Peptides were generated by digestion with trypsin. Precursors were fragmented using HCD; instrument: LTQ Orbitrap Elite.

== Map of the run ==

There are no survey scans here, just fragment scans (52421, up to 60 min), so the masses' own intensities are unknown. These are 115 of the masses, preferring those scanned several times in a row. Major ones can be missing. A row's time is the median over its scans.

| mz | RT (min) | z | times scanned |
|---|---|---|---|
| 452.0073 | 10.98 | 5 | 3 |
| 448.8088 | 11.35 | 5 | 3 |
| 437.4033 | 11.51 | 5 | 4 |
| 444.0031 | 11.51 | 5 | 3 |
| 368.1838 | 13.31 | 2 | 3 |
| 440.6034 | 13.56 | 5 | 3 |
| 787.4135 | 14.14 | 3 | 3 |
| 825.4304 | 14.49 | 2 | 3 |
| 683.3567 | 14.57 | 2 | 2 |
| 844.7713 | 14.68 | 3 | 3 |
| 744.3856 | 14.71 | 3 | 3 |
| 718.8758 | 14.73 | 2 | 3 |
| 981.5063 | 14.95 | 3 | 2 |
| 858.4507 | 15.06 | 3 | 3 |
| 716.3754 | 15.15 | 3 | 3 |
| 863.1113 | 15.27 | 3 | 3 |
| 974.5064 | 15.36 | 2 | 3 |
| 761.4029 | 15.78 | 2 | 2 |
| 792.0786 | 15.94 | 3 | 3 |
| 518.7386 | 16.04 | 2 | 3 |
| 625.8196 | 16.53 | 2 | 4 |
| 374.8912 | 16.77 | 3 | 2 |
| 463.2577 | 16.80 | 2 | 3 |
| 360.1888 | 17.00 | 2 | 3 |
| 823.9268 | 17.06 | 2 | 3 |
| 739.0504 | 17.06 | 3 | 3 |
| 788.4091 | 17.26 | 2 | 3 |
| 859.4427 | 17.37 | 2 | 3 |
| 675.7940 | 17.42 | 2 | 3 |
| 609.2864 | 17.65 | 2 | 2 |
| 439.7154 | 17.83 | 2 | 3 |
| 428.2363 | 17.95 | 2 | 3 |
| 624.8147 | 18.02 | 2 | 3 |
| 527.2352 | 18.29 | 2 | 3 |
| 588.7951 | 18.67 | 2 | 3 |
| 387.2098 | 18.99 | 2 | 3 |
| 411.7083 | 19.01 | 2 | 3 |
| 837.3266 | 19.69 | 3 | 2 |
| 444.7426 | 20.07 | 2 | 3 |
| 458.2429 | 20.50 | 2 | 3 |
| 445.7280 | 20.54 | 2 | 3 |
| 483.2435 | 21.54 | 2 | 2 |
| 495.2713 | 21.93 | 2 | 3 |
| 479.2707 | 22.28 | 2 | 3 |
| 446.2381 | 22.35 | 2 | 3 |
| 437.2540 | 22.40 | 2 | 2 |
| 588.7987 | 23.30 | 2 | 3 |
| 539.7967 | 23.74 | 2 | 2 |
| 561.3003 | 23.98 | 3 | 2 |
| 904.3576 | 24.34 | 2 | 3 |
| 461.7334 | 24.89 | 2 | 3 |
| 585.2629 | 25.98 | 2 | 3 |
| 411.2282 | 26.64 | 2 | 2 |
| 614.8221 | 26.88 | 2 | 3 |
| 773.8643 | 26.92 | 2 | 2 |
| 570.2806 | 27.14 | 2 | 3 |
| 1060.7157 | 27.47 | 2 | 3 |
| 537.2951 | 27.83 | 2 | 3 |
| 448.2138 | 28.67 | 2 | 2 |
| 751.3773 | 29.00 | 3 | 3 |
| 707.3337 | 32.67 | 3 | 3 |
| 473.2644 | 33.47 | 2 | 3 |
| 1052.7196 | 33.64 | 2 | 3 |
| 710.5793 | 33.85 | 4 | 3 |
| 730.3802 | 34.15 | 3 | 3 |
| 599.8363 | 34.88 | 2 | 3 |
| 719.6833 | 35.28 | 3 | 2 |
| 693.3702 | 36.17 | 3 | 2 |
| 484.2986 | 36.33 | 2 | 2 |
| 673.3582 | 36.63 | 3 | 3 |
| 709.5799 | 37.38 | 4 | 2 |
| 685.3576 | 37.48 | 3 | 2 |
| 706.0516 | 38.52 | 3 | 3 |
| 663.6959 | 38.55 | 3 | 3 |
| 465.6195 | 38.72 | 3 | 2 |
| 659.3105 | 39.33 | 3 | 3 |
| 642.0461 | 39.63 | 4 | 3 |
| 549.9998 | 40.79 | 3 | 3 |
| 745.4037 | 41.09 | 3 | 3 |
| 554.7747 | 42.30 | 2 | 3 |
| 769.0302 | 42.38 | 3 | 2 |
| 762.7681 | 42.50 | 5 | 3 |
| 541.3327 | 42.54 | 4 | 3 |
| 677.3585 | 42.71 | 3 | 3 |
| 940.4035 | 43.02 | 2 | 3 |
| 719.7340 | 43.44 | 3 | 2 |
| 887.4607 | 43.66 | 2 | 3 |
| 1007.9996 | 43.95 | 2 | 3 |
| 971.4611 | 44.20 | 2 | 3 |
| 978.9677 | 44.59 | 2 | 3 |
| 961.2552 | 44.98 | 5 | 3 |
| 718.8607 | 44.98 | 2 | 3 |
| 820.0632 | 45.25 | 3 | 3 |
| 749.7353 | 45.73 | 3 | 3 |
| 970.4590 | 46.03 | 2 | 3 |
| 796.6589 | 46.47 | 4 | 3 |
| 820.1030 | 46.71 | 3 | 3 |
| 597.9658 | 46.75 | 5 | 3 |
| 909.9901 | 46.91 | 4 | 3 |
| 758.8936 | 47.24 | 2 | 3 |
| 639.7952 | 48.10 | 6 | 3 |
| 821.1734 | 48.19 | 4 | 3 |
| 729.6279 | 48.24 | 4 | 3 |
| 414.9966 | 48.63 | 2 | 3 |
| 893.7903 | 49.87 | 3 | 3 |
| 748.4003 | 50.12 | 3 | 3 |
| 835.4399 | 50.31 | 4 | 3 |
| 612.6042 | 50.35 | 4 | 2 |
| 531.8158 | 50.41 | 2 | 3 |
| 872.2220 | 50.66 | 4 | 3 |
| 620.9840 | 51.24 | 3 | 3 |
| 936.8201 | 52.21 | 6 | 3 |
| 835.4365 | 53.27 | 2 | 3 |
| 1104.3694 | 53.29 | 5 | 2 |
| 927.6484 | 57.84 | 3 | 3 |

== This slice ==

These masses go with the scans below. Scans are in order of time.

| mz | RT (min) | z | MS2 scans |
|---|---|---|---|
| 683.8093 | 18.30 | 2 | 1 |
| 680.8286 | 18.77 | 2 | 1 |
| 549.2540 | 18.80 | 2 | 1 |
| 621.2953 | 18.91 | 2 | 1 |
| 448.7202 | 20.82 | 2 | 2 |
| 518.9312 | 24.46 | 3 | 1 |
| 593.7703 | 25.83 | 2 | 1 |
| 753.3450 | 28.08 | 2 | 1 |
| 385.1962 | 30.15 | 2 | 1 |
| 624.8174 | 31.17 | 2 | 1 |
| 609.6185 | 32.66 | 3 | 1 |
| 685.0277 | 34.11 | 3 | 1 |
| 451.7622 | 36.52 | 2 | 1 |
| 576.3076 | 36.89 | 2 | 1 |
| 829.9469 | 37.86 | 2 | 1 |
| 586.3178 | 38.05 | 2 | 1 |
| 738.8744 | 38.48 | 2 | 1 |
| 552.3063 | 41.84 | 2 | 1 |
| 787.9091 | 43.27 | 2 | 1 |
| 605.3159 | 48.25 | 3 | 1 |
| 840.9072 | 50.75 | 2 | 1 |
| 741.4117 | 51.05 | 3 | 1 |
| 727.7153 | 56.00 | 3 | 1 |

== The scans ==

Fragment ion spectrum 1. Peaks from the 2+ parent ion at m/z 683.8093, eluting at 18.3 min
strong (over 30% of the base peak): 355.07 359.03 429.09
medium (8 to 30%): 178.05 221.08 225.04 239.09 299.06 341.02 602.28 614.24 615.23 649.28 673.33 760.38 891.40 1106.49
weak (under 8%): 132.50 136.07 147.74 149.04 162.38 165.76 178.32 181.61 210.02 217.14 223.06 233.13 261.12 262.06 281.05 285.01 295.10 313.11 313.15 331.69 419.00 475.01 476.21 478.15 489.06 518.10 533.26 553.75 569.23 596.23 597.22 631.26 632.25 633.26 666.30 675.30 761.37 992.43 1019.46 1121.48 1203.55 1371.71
Fragment annotation: 673.33 = y6, 760.38 = y7, 891.40 = y8, 1019.46 = y9, 1106.49 = y10, 553.75 = y10(2+), 1203.55 = y11, 602.28 = y11(2+), 261.12 = b2, 476.21 = b4, 233.13 = a2, 675.30 = prec-NH3(2+), 136.07 = Imm-Y
Match: YPSQMSGGQQQR (confident)

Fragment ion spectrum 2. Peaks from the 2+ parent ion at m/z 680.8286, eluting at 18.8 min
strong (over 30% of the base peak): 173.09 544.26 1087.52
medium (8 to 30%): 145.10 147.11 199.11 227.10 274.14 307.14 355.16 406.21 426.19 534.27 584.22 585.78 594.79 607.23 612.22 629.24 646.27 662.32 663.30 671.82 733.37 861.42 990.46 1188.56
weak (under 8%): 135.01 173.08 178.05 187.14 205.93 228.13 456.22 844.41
Fragment annotation: 147.11 = y1, 307.14 = y2, 406.21 = y3, 534.27 = y4, 662.32 = y5, 733.37 = y6, 861.42 = y7, 990.46 = y8, 1087.52 = y9, 544.26 = y9(2+), 1188.56 = y10, 594.79 = y10(2+), 173.09 = b2, 274.14 = b3, 844.41 = y7-NH3, 585.78 = y10-H2O(2+), 145.10 = a2, 671.82 = prec-H2O(2+), 199.11 = internal TP, 227.10 = internal PE, 228.13 = internal QV, 355.16 = internal PEQ
Match: TATPEQAQQVC(cam)K (confident)

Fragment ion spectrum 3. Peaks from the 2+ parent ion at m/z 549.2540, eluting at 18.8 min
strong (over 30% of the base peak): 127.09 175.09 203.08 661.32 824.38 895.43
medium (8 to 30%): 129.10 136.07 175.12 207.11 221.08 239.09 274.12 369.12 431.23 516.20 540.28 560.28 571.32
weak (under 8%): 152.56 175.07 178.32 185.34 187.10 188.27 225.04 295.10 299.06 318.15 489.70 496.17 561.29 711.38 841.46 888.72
Fragment annotation: 175.12 = y1, 431.23 = y3, 560.28 = y4, 661.32 = y5, 824.38 = y6, 895.43 = y7, 203.08 = b2, 274.12 = b3, 175.09 = a2, 136.07 = Imm-Y
Match: AMAYTEQQR (confident)

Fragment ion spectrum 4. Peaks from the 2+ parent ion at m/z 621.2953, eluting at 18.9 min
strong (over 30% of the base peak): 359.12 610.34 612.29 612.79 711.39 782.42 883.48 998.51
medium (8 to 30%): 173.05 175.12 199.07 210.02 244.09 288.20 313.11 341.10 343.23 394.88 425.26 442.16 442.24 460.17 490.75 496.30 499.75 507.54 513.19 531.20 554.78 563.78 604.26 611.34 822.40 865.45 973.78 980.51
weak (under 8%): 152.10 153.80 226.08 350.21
Fragment annotation: 175.12 = y1, 288.20 = y2, 425.26 = y3, 496.30 = y4, 610.34 = y5, 711.39 = y6, 782.42 = y7, 883.48 = y8, 442.24 = y8(2+), 998.51 = y9, 499.75 = y9(2+), 563.78 = y11(2+), 173.05 = b2, 244.09 = b3, 359.12 = b4, 460.17 = b5, 531.20 = b6, 865.45 = y8-H2O, 980.51 = y9-H2O, 490.75 = y9-H2O(2+), 554.78 = y11-H2O(2+), 226.08 = b3-H2O, 341.10 = b4-H2O, 442.16 = b5-H2O, 513.19 = b6-H2O, 612.29 = prec-H2O(2+), 612.79 = prec-NH3(2+)
Match: N(deam)GADTATNAHLR (confident)

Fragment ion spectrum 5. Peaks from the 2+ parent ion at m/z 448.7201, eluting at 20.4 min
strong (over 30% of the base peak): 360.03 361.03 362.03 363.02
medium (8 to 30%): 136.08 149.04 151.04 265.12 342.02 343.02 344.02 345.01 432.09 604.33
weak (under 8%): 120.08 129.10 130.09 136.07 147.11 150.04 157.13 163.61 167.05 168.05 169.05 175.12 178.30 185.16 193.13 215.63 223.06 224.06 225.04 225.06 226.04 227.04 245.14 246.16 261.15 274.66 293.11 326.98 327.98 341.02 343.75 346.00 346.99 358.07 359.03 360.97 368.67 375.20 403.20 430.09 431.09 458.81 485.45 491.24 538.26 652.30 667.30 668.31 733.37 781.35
Fragment annotation: 147.11 = y1, 261.15 = y2, 491.24 = y4, 604.33 = y5, 733.37 = y6, 293.11 = b2, 129.10 = y1-H2O, 130.09 = y1-NH3, 265.12 = a2, 136.08 = Imm-Y
Match: YEITENK (probable)

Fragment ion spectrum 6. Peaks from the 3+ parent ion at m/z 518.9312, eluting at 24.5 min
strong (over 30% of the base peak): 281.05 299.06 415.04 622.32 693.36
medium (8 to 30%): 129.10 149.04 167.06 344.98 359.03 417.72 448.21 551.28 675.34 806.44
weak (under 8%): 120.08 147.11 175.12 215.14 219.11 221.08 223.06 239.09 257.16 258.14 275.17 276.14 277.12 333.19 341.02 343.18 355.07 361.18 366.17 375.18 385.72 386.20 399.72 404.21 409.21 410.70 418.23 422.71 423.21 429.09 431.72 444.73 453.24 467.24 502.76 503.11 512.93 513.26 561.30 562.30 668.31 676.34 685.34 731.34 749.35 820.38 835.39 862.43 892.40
Fragment annotation: 147.11 = y1, 275.17 = y2, 404.21 = y3, 551.28 = y4, 622.32 = y5, 693.36 = y6, 806.44 = y7, 276.14 = b2, 749.35 = b6, 375.18 = b6(2+), 862.43 = b7, 431.72 = b7(2+), 467.24 = b8(2+), 502.76 = b9(2+), 129.10 = y1-H2O, 257.16 = y2-H2O, 258.14 = y2-NH3, 386.20 = y3-H2O, 675.34 = y6-H2O, 676.34 = y6-NH3, 731.34 = b6-H2O, 366.17 = b6-H2O(2+), 422.71 = b7-H2O(2+), 423.21 = b7-NH3(2+), 512.93 = prec-H2O(3+), 513.26 = prec-NH3(3+), 120.08 = Imm-F
Match: KM(ox)KDTELAAFEQK (confident)

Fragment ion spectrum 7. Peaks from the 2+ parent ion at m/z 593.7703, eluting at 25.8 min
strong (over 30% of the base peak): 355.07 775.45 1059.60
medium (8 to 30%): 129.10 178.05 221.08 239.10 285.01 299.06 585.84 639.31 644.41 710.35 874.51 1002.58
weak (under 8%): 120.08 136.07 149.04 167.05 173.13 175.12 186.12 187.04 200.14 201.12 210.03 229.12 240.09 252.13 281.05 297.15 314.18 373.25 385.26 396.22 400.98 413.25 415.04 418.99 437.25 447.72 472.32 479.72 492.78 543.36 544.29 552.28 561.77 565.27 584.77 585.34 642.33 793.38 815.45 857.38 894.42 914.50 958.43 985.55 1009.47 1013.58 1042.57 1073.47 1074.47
Fragment annotation: 175.12 = y1, 437.25 = y3, 552.28 = y4, 639.31 = y5, 710.35 = y6, 857.38 = y7, 958.43 = y8, 479.72 = y8(2+), 1073.47 = y9, 229.12 = b2, 793.38 = y7-CH4SO, 447.72 = y8-CH4SO(2+), 201.12 = a2, 561.77 = prec-CH4SO(2+), 584.77 = prec-H2O(2+), 136.07 = Imm-Y, 1074.47 = y9+i
Match: LDTM(ox)ASDVYR (probable)

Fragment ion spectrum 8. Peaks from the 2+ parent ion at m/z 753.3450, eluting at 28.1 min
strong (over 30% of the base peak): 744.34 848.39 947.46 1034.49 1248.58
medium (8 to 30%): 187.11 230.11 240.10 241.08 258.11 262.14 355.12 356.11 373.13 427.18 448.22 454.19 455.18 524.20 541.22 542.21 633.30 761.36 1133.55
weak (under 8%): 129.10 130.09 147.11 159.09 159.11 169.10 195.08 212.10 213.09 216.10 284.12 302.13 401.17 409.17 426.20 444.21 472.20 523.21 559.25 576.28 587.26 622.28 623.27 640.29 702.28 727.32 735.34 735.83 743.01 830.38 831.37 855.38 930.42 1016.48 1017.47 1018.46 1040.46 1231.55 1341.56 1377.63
Fragment annotation: 147.11 = y1, 262.14 = y2, 448.22 = y3, 576.28 = y4, 633.30 = y5, 761.36 = y6, 848.39 = y7, 947.46 = y8, 1034.49 = y9, 1133.55 = y10, 1248.58 = y11, 1377.63 = y12, 258.11 = b2, 373.13 = b3, 472.20 = b4, 930.42 = b9, 129.10 = y1-H2O, 130.09 = y1-NH3, 830.38 = y7-H2O, 831.37 = y7-NH3, 1016.48 = y9-H2O, 1017.47 = y9-NH3, 1231.55 = y11-NH3, 240.10 = b2-H2O, 241.08 = b2-NH3, 355.12 = b3-H2O, 356.11 = b3-NH3, 454.19 = b4-H2O, 455.18 = b4-NH3, 541.22 = b5-H2O, 542.21 = b5-NH3, 640.29 = b6-H2O, 727.32 = b7-H2O, 855.38 = b8-H2O, 1040.46 = b10-H2O, 1341.56 = b12-H2O, 230.11 = a2, 444.21 = a4, 744.34 = prec-H2O(2+), 159.11 = internal VS-CO, 169.10 = internal VS-H2O, 187.11 = internal VS, 216.10 = internal SQ, 284.12 = internal DVS-H2O, 302.13 = internal DVS, 401.17 = internal SQGQ, 159.09 = Imm-W
Match: QEDVSVSQGQWDK (confident)

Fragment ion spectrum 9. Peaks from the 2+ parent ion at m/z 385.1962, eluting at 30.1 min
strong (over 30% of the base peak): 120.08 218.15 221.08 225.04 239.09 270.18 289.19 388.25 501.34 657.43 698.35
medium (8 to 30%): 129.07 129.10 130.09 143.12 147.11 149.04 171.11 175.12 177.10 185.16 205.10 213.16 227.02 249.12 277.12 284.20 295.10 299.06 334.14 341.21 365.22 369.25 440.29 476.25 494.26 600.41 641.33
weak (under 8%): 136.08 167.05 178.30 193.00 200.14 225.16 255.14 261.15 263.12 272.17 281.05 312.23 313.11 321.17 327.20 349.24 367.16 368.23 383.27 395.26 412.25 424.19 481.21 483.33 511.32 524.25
Fragment annotation: 147.11 = y1, 218.15 = y2, 365.22 = y3, 494.26 = y4, 641.33 = y5, 321.17 = y5(2+), 698.35 = y6, 129.07 = b2, 129.10 = y1-H2O, 130.09 = y1-NH3, 200.14 = y2-H2O, 476.25 = y4-H2O, 334.14 = internal GFE, 424.19 = internal FEF, 481.21 = internal GFEF, 120.08 = Imm-F
Match: AGFEFAK (confident)

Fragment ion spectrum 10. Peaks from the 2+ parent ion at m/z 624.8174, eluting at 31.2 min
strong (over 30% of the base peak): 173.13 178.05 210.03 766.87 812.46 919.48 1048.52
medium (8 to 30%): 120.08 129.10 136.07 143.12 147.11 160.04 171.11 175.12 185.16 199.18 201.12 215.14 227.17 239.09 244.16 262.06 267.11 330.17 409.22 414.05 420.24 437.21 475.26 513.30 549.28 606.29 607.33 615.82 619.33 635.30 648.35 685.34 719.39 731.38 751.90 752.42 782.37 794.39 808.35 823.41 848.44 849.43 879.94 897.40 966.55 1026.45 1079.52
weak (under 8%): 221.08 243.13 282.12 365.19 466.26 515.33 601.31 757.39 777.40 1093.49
Fragment annotation: 147.11 = y1, 420.24 = y4, 549.28 = y5, 648.35 = y6, 719.39 = y7, 848.44 = y8, 919.48 = y9, 1048.52 = y10, 201.12 = b2, 330.17 = b3, 129.10 = y1-H2O, 173.13 = a2, 615.82 = prec-H2O(2+)
Match: SLEAEAVETATK (confident)

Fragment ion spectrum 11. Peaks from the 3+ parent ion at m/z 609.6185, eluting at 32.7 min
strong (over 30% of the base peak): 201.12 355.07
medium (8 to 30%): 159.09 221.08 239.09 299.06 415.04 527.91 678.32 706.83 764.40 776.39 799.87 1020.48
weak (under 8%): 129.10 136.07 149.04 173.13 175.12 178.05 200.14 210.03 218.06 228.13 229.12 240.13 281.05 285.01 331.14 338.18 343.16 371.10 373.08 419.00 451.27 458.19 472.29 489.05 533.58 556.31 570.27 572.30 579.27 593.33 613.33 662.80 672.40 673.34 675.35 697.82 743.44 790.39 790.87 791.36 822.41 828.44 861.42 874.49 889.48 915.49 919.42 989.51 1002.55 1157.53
Fragment annotation: 175.12 = y1, 451.27 = y3, 675.35 = y5, 338.18 = y5(2+), 790.39 = y6, 919.42 = y7, 1020.48 = y8, 1157.53 = y9, 579.27 = y9(2+), 678.32 = y11(2+), 706.83 = y12(2+), 799.87 = y13(2+), 533.58 = y13(3+), 229.12 = b2, 570.27 = y9-H2O(2+), 697.82 = y12-H2O(2+), 790.87 = y13-H2O(2+), 791.36 = y13-NH3(2+), 201.12 = a2, 136.07 = Imm-Y, 159.09 = Imm-W
Match: DIWGPTHTEDSHYLR (confident)
Apparently also in the isolation window: GC(cam)LLYGPPGTGK, 2+, precursor 610.31. Ions: 218.06 = b2, 331.14 = b3, 556.31 = y6, 613.33 = y7, 776.39 = y8, 889.48 = y9

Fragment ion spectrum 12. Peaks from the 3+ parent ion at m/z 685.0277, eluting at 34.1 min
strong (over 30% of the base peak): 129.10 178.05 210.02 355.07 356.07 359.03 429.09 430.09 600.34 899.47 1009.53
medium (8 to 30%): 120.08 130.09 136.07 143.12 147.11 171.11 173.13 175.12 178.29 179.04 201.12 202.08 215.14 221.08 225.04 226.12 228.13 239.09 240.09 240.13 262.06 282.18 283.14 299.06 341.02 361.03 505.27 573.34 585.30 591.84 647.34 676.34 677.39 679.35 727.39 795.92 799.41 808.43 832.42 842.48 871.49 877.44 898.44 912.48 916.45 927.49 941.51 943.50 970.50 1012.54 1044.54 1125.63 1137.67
Fragment annotation: 147.11 = y1, 585.30 = y4, 799.41 = y6, 912.48 = y7, 1009.53 = y8, 505.27 = y8(2+), 727.39 = y12(2+), 795.92 = y13(2+), 877.44 = y14(2+), 970.50 = y16(2+), 647.34 = y16(3+), 201.12 = b2, 916.45 = b8, 1044.54 = b9, 677.39 = b12(2+), 808.43 = b14(2+), 129.10 = y1-H2O, 130.09 = y1-NH3, 282.18 = b3-H2O, 898.44 = b8-H2O, 173.13 = a2, 679.35 = prec-NH3(3+), 120.08 = Imm-F, 136.07 = Imm-Y
Match: LSVYHSQTKPLVDFYQK (confident)

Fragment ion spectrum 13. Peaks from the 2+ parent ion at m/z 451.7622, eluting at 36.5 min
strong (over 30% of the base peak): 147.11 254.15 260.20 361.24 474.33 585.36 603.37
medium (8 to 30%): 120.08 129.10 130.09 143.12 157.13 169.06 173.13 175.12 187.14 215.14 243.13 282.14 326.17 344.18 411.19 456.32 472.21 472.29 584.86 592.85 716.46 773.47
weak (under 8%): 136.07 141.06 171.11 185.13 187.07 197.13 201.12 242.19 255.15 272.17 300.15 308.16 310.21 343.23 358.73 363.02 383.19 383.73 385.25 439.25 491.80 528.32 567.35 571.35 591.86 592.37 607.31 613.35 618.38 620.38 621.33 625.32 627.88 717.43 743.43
Fragment annotation: 147.11 = y1, 260.20 = y2, 361.24 = y3, 474.33 = y4, 603.37 = y5, 716.46 = y6, 358.73 = y6(2+), 773.47 = y7, 187.07 = b2, 300.15 = b3, 129.10 = y1-H2O, 130.09 = y1-NH3, 242.19 = y2-H2O, 343.23 = y3-H2O, 456.32 = y4-H2O, 585.36 = y5-H2O, 169.06 = b2-H2O, 282.14 = b3-H2O, 411.19 = b4-H2O, 625.32 = b6-H2O, 143.12 = internal GI-CO, 171.11 = internal GI, 187.14 = internal LT-CO, 197.13 = internal LT-H2O, 215.14 = internal LT, 243.13 = internal IE, 326.17 = internal ELT-H2O, 344.18 = internal ELT
Match: EGIELTLK (confident)

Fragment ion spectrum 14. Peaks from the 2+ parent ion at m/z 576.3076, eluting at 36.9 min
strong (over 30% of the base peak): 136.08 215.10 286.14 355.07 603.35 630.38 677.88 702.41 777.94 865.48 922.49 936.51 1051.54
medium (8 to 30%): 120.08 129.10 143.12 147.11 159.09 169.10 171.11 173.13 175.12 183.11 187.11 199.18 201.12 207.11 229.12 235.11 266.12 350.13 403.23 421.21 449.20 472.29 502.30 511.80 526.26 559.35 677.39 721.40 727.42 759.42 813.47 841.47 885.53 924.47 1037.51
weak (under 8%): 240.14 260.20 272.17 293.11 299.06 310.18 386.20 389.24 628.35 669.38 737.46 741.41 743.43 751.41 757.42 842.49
Fragment annotation: 147.11 = y1, 260.20 = y2, 389.24 = y3, 559.35 = y5, 630.38 = y6, 759.42 = y7, 922.49 = y8, 1037.51 = y9, 229.12 = b2, 129.10 = y1-H2O, 741.41 = y7-H2O, 201.12 = a2, 136.08 = Imm-Y
Match: LDYEAGIELK at M+1 (probable)

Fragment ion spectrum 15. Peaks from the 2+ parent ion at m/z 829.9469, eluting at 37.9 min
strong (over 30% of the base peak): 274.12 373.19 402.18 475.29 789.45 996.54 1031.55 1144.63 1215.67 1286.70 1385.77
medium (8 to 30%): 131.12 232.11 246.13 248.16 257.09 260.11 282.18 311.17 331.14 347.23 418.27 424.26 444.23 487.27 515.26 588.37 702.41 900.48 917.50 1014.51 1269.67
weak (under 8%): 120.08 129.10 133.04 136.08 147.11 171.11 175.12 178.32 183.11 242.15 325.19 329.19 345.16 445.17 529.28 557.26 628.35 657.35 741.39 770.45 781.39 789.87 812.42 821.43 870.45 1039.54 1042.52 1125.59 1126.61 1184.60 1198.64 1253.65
Fragment annotation: 147.11 = y1, 248.16 = y2, 347.23 = y3, 418.27 = y4, 475.29 = y5, 588.37 = y6, 702.41 = y7, 789.45 = y8, 917.50 = y9, 1031.55 = y10, 1144.63 = y11, 1215.67 = y12, 1286.70 = y13, 1385.77 = y14, 274.12 = b2, 373.19 = b3, 444.23 = b4, 515.26 = b5, 628.35 = b6, 870.45 = b8, 1184.60 = b11, 129.10 = y1-H2O, 900.48 = y9-NH3, 1014.51 = y10-NH3, 1126.61 = y11-H2O, 1198.64 = y12-NH3, 1269.67 = y13-NH3, 246.13 = a2, 487.27 = a5, 821.43 = prec-NH3(2+), 171.11 = internal VA, 232.11 = internal C(cam)V-CO, 242.15 = internal VAA, 260.11 = internal C(cam)V, 331.14 = internal C(cam)VA, 402.18 = internal C(cam)VAA, 133.04 = Imm-C(cam)
Match: IC(cam)VAALNQSNIGAVTK (confident)

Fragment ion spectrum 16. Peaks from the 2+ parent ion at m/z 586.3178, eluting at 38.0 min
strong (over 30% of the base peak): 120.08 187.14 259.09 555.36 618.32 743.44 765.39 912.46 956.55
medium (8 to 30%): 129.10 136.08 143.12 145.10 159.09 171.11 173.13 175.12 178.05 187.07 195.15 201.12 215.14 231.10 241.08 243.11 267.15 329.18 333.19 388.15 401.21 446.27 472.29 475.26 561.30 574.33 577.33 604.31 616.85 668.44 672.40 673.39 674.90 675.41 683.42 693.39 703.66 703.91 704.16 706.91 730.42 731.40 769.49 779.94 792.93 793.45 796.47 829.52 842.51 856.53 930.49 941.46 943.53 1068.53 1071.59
Fragment annotation: 175.12 = y1, 555.36 = y5, 668.44 = y6, 769.49 = y7, 856.53 = y8, 187.07 = b2
Match: ADESTLPIIGR (probable)

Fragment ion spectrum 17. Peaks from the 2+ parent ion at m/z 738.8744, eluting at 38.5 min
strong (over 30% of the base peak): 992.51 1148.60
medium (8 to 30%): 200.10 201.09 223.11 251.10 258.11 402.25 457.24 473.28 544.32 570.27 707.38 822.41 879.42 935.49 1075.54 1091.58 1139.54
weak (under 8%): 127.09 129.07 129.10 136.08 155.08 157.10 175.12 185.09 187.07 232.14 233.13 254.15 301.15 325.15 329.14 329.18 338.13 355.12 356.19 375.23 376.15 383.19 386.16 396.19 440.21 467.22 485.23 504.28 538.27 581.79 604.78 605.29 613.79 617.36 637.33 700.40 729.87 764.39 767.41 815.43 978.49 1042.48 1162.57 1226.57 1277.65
Fragment annotation: 175.12 = y1, 232.14 = y2, 402.25 = y4, 473.28 = y5, 544.32 = y6, 707.38 = y7, 822.41 = y8, 935.49 = y9, 992.51 = y10, 1091.58 = y11, 1148.60 = y12, 1277.65 = y13, 129.07 = b2, 200.10 = b3, 329.14 = b4, 386.16 = b5, 485.23 = b6, 467.22 = b6-H2O, 637.33 = b8-H2O, 301.15 = a4, 457.24 = a6, 729.87 = prec-H2O(2+), 129.10 = internal GV-CO, 157.10 = internal GV, 187.07 = internal EG, 201.09 = internal AE, 258.11 = internal AEG, 136.08 = Imm-Y
Match: GAAEGVGLDYAAGLGR (confident)
Apparently also in the isolation window: SYSPYDM(ox)LESIR, 2+, precursor 738.84. Ions: 251.10 = b2, 338.13 = b3, 375.23 = y3, 504.28 = y4, 617.36 = y5, 764.39 = y6, 879.42 = y7, 1042.48 = y8, 1139.54 = y9, 1226.57 = y10

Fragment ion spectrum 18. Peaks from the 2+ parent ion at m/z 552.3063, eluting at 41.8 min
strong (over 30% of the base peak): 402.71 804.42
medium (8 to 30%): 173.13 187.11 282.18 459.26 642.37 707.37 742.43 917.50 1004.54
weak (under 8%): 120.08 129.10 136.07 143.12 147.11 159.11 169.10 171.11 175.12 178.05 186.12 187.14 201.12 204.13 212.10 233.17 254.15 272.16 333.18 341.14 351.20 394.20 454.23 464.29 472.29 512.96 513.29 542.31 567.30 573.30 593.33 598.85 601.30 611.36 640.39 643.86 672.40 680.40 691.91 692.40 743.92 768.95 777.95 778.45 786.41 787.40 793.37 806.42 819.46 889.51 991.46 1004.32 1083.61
Fragment annotation: 147.11 = y1, 204.13 = y2, 351.20 = y3, 464.29 = y4, 593.33 = y5, 707.37 = y6, 804.42 = y7, 402.71 = y7(2+), 917.50 = y8, 459.26 = y8(2+), 1004.54 = y9, 187.11 = b2, 129.10 = y1-H2O, 186.12 = y2-H2O, 786.41 = y7-H2O, 787.40 = y7-NH3, 394.20 = y7-NH3(2+), 169.10 = b2-H2O, 282.18 = b3-H2O, 159.11 = a2, 173.13 = internal SL-CO, 201.12 = internal SL, 212.10 = internal PN, 341.14 = internal PNE, 454.23 = internal LPNE, 601.30 = internal PNELF, 120.08 = Imm-F
Match: VSLPNELFGK (confident)

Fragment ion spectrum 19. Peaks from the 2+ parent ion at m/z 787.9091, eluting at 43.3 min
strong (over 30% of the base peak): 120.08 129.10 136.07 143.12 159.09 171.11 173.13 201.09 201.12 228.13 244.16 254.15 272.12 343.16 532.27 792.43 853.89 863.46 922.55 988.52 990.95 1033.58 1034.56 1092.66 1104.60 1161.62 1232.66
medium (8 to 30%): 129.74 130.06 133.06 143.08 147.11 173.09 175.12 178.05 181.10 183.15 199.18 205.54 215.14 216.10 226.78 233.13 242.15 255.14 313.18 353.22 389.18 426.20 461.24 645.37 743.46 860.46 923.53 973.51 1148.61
Fragment annotation: 147.11 = y1, 461.24 = y4, 532.27 = y5, 645.37 = y6, 792.43 = y7, 863.46 = y8, 1033.58 = y10, 1104.60 = y11, 1161.62 = y12, 1232.66 = y13, 201.09 = b2, 272.12 = b3, 343.16 = b4, 129.10 = y1-H2O, 201.12 = y2-NH3, 173.09 = a2, 242.15 = internal AGL, 120.08 = Imm-F
Match: AEAAAGAGLAFLAENAK (confident)

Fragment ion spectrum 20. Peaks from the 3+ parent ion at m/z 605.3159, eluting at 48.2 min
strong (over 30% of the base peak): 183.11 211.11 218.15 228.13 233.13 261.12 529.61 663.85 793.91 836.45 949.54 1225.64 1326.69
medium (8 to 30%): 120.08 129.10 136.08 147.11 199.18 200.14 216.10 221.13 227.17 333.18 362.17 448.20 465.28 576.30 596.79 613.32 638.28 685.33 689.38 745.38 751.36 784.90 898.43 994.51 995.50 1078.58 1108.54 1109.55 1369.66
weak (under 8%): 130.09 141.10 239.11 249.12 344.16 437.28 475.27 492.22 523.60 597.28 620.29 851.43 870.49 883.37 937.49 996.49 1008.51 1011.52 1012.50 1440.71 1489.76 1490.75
Fragment annotation: 147.11 = y1, 218.15 = y2, 333.18 = y3, 448.20 = y4, 576.30 = y5, 689.38 = y6, 836.45 = y7, 949.54 = y8, 475.27 = y8(2+), 1078.58 = y9, 1225.64 = y10, 613.32 = y10(2+), 1326.69 = y11, 663.85 = y11(2+), 1489.76 = y12, 745.38 = y12(2+), 793.91 = y13(2+), 529.61 = y13(3+), 228.13 = b2, 129.10 = y1-H2O, 130.09 = y1-NH3, 784.90 = y13-H2O(2+), 211.11 = b2-NH3, 200.14 = a2, 221.13 = internal TF-CO, 233.13 = internal PY-CO, 249.12 = internal TF, 261.12 = internal PY, 344.16 = internal PYT-H2O, 362.17 = internal PYT, 638.28 = internal PYTFE, 751.36 = internal PYTFEL, 120.08 = Imm-F, 136.08 = Imm-Y
Match: LNPYTFELFLKDDAK (confident)

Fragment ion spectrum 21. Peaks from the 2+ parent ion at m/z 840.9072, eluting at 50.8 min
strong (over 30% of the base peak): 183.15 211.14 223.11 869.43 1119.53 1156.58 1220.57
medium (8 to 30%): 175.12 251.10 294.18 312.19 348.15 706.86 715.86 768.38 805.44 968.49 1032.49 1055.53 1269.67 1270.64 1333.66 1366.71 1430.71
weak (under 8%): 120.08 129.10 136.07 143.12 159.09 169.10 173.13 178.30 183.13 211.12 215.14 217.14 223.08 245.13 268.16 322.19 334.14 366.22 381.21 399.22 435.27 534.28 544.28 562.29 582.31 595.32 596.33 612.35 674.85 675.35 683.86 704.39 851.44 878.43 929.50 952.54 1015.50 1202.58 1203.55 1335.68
Fragment annotation: 175.12 = y1, 322.19 = y2, 435.27 = y3, 582.31 = y4, 768.38 = y5, 869.43 = y6, 1032.49 = y7, 1119.53 = y8, 1220.57 = y9, 1333.66 = y10, 1430.71 = y11, 715.86 = y11(2+), 251.10 = b2, 348.15 = b3, 562.29 = b5, 704.39 = y5-CH4SO, 805.44 = y6-CH4SO, 968.49 = y7-CH4SO, 1055.53 = y8-CH4SO, 1156.58 = y9-CH4SO, 1203.55 = y9-NH3, 1366.71 = y11-CH4SO, 683.86 = y11-CH4SO(2+), 706.86 = y11-H2O(2+), 544.28 = b5-H2O, 223.11 = a2, 183.15 = internal PI-CO, 211.14 = internal PI, 215.14 = internal IT, 294.18 = internal PIT-H2O, 312.19 = internal PIT, 399.22 = internal PITS, 120.08 = Imm-F, 136.07 = Imm-Y, 159.09 = Imm-W
Match: SYPITSYTWM(ox)IFR (confident)

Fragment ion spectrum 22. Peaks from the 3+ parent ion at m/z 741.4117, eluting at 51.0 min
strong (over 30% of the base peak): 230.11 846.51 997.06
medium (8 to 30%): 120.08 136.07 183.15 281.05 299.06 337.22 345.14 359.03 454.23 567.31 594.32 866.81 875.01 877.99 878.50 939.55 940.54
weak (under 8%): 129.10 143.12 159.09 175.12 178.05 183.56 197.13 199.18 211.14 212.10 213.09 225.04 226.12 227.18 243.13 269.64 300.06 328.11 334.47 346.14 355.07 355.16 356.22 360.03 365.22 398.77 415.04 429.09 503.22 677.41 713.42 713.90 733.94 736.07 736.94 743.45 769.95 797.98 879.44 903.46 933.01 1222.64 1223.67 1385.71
Fragment annotation: 175.12 = y1, 677.41 = y12(2+), 733.94 = y13(2+), 797.98 = y14(2+), 846.51 = y15(2+), 939.55 = y16(2+), 997.06 = y17(2+), 230.11 = b2, 345.14 = b3, 212.10 = b2-H2O, 213.09 = b2-NH3, 328.11 = b3-NH3, 199.18 = internal LL-CO, 226.12 = internal PQ, 227.18 = internal LL, 159.09 = Imm-W
Match: TQDWPQLTIVRPSLLLGER (probable)

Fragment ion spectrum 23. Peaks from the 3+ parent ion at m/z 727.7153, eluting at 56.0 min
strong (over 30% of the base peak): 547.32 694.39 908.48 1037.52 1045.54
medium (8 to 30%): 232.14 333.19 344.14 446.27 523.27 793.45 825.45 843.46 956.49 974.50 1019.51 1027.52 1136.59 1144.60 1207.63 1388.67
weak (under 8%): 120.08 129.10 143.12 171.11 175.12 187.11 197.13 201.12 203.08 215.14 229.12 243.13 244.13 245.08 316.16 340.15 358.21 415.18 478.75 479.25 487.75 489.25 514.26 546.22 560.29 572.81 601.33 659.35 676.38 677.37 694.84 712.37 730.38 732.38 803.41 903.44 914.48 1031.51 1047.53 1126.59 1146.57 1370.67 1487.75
Fragment annotation: 175.12 = y1, 232.14 = y2, 333.19 = y3, 446.27 = y4, 547.32 = y5, 694.39 = y6, 793.45 = y7, 908.48 = y8, 1037.52 = y9, 1136.59 = y10, 1207.63 = y11, 243.13 = b2, 730.38 = b6, 843.46 = b7, 974.50 = b8, 487.75 = b8(2+), 1045.54 = b9, 523.27 = b9(2+), 1144.60 = b10, 572.81 = b10(2+), 1388.67 = b12, 694.84 = b12(2+), 1487.75 = b13, 316.16 = y3-NH3, 676.38 = y6-H2O, 1019.51 = y9-H2O, 560.29 = y10-NH3(2+), 340.15 = b3-H2O, 712.37 = b6-H2O, 825.45 = b7-H2O, 956.49 = b8-H2O, 478.75 = b8-H2O(2+), 1027.52 = b9-H2O, 514.26 = b9-H2O(2+), 1126.59 = b10-H2O, 1370.67 = b12-H2O, 215.14 = a2, 143.12 = internal AV-CO, 171.11 = internal AV, 201.12 = internal LD-CO, 203.08 = internal MA, 229.12 = internal LD, 244.13 = internal DK, 245.08 = internal ED, 344.14 = internal VED, 358.21 = internal PFL, 489.25 = internal PFLM, 120.08 = Imm-F, 479.25 = b8-H2O(2+)+i
Match: ELDKPFLMAVEDVFTITGR (probable)

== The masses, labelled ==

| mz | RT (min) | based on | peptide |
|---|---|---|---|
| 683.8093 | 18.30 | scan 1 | YPSQMSGGQQQR |
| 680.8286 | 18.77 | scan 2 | TATPEQAQQVC(cam)K |
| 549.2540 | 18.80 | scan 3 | AMAYTEQQR |
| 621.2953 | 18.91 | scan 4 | N(deam)GADTATNAHLR |
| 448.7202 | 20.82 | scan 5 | YEITENK |
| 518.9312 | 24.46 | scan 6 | KM(ox)KDTELAAFEQK |
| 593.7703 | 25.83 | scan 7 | LDTM(ox)ASDVYR |
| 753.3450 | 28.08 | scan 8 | QEDVSVSQGQWDK |
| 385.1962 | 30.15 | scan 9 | AGFEFAK |
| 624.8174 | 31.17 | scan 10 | SLEAEAVETATK |
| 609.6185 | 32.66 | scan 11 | DIWGPTHTEDSHYLR |
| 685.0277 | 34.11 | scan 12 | LSVYHSQTKPLVDFYQK |
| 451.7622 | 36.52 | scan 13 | EGIELTLK |
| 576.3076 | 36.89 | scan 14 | LDYEAGIELK at M+1 |
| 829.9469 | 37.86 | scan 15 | IC(cam)VAALNQSNIGAVTK |
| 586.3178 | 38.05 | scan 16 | ADESTLPIIGR |
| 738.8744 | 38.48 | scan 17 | GAAEGVGLDYAAGLGR |
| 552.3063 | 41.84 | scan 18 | VSLPNELFGK |
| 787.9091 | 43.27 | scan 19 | AEAAAGAGLAFLAENAK |
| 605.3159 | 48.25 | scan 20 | LNPYTFELFLKDDAK |
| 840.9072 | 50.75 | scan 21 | SYPITSYTWM(ox)IFR |
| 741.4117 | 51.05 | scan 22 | TQDWPQLTIVRPSLLLGER |
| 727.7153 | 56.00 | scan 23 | ELDKPFLMAVEDVFTITGR |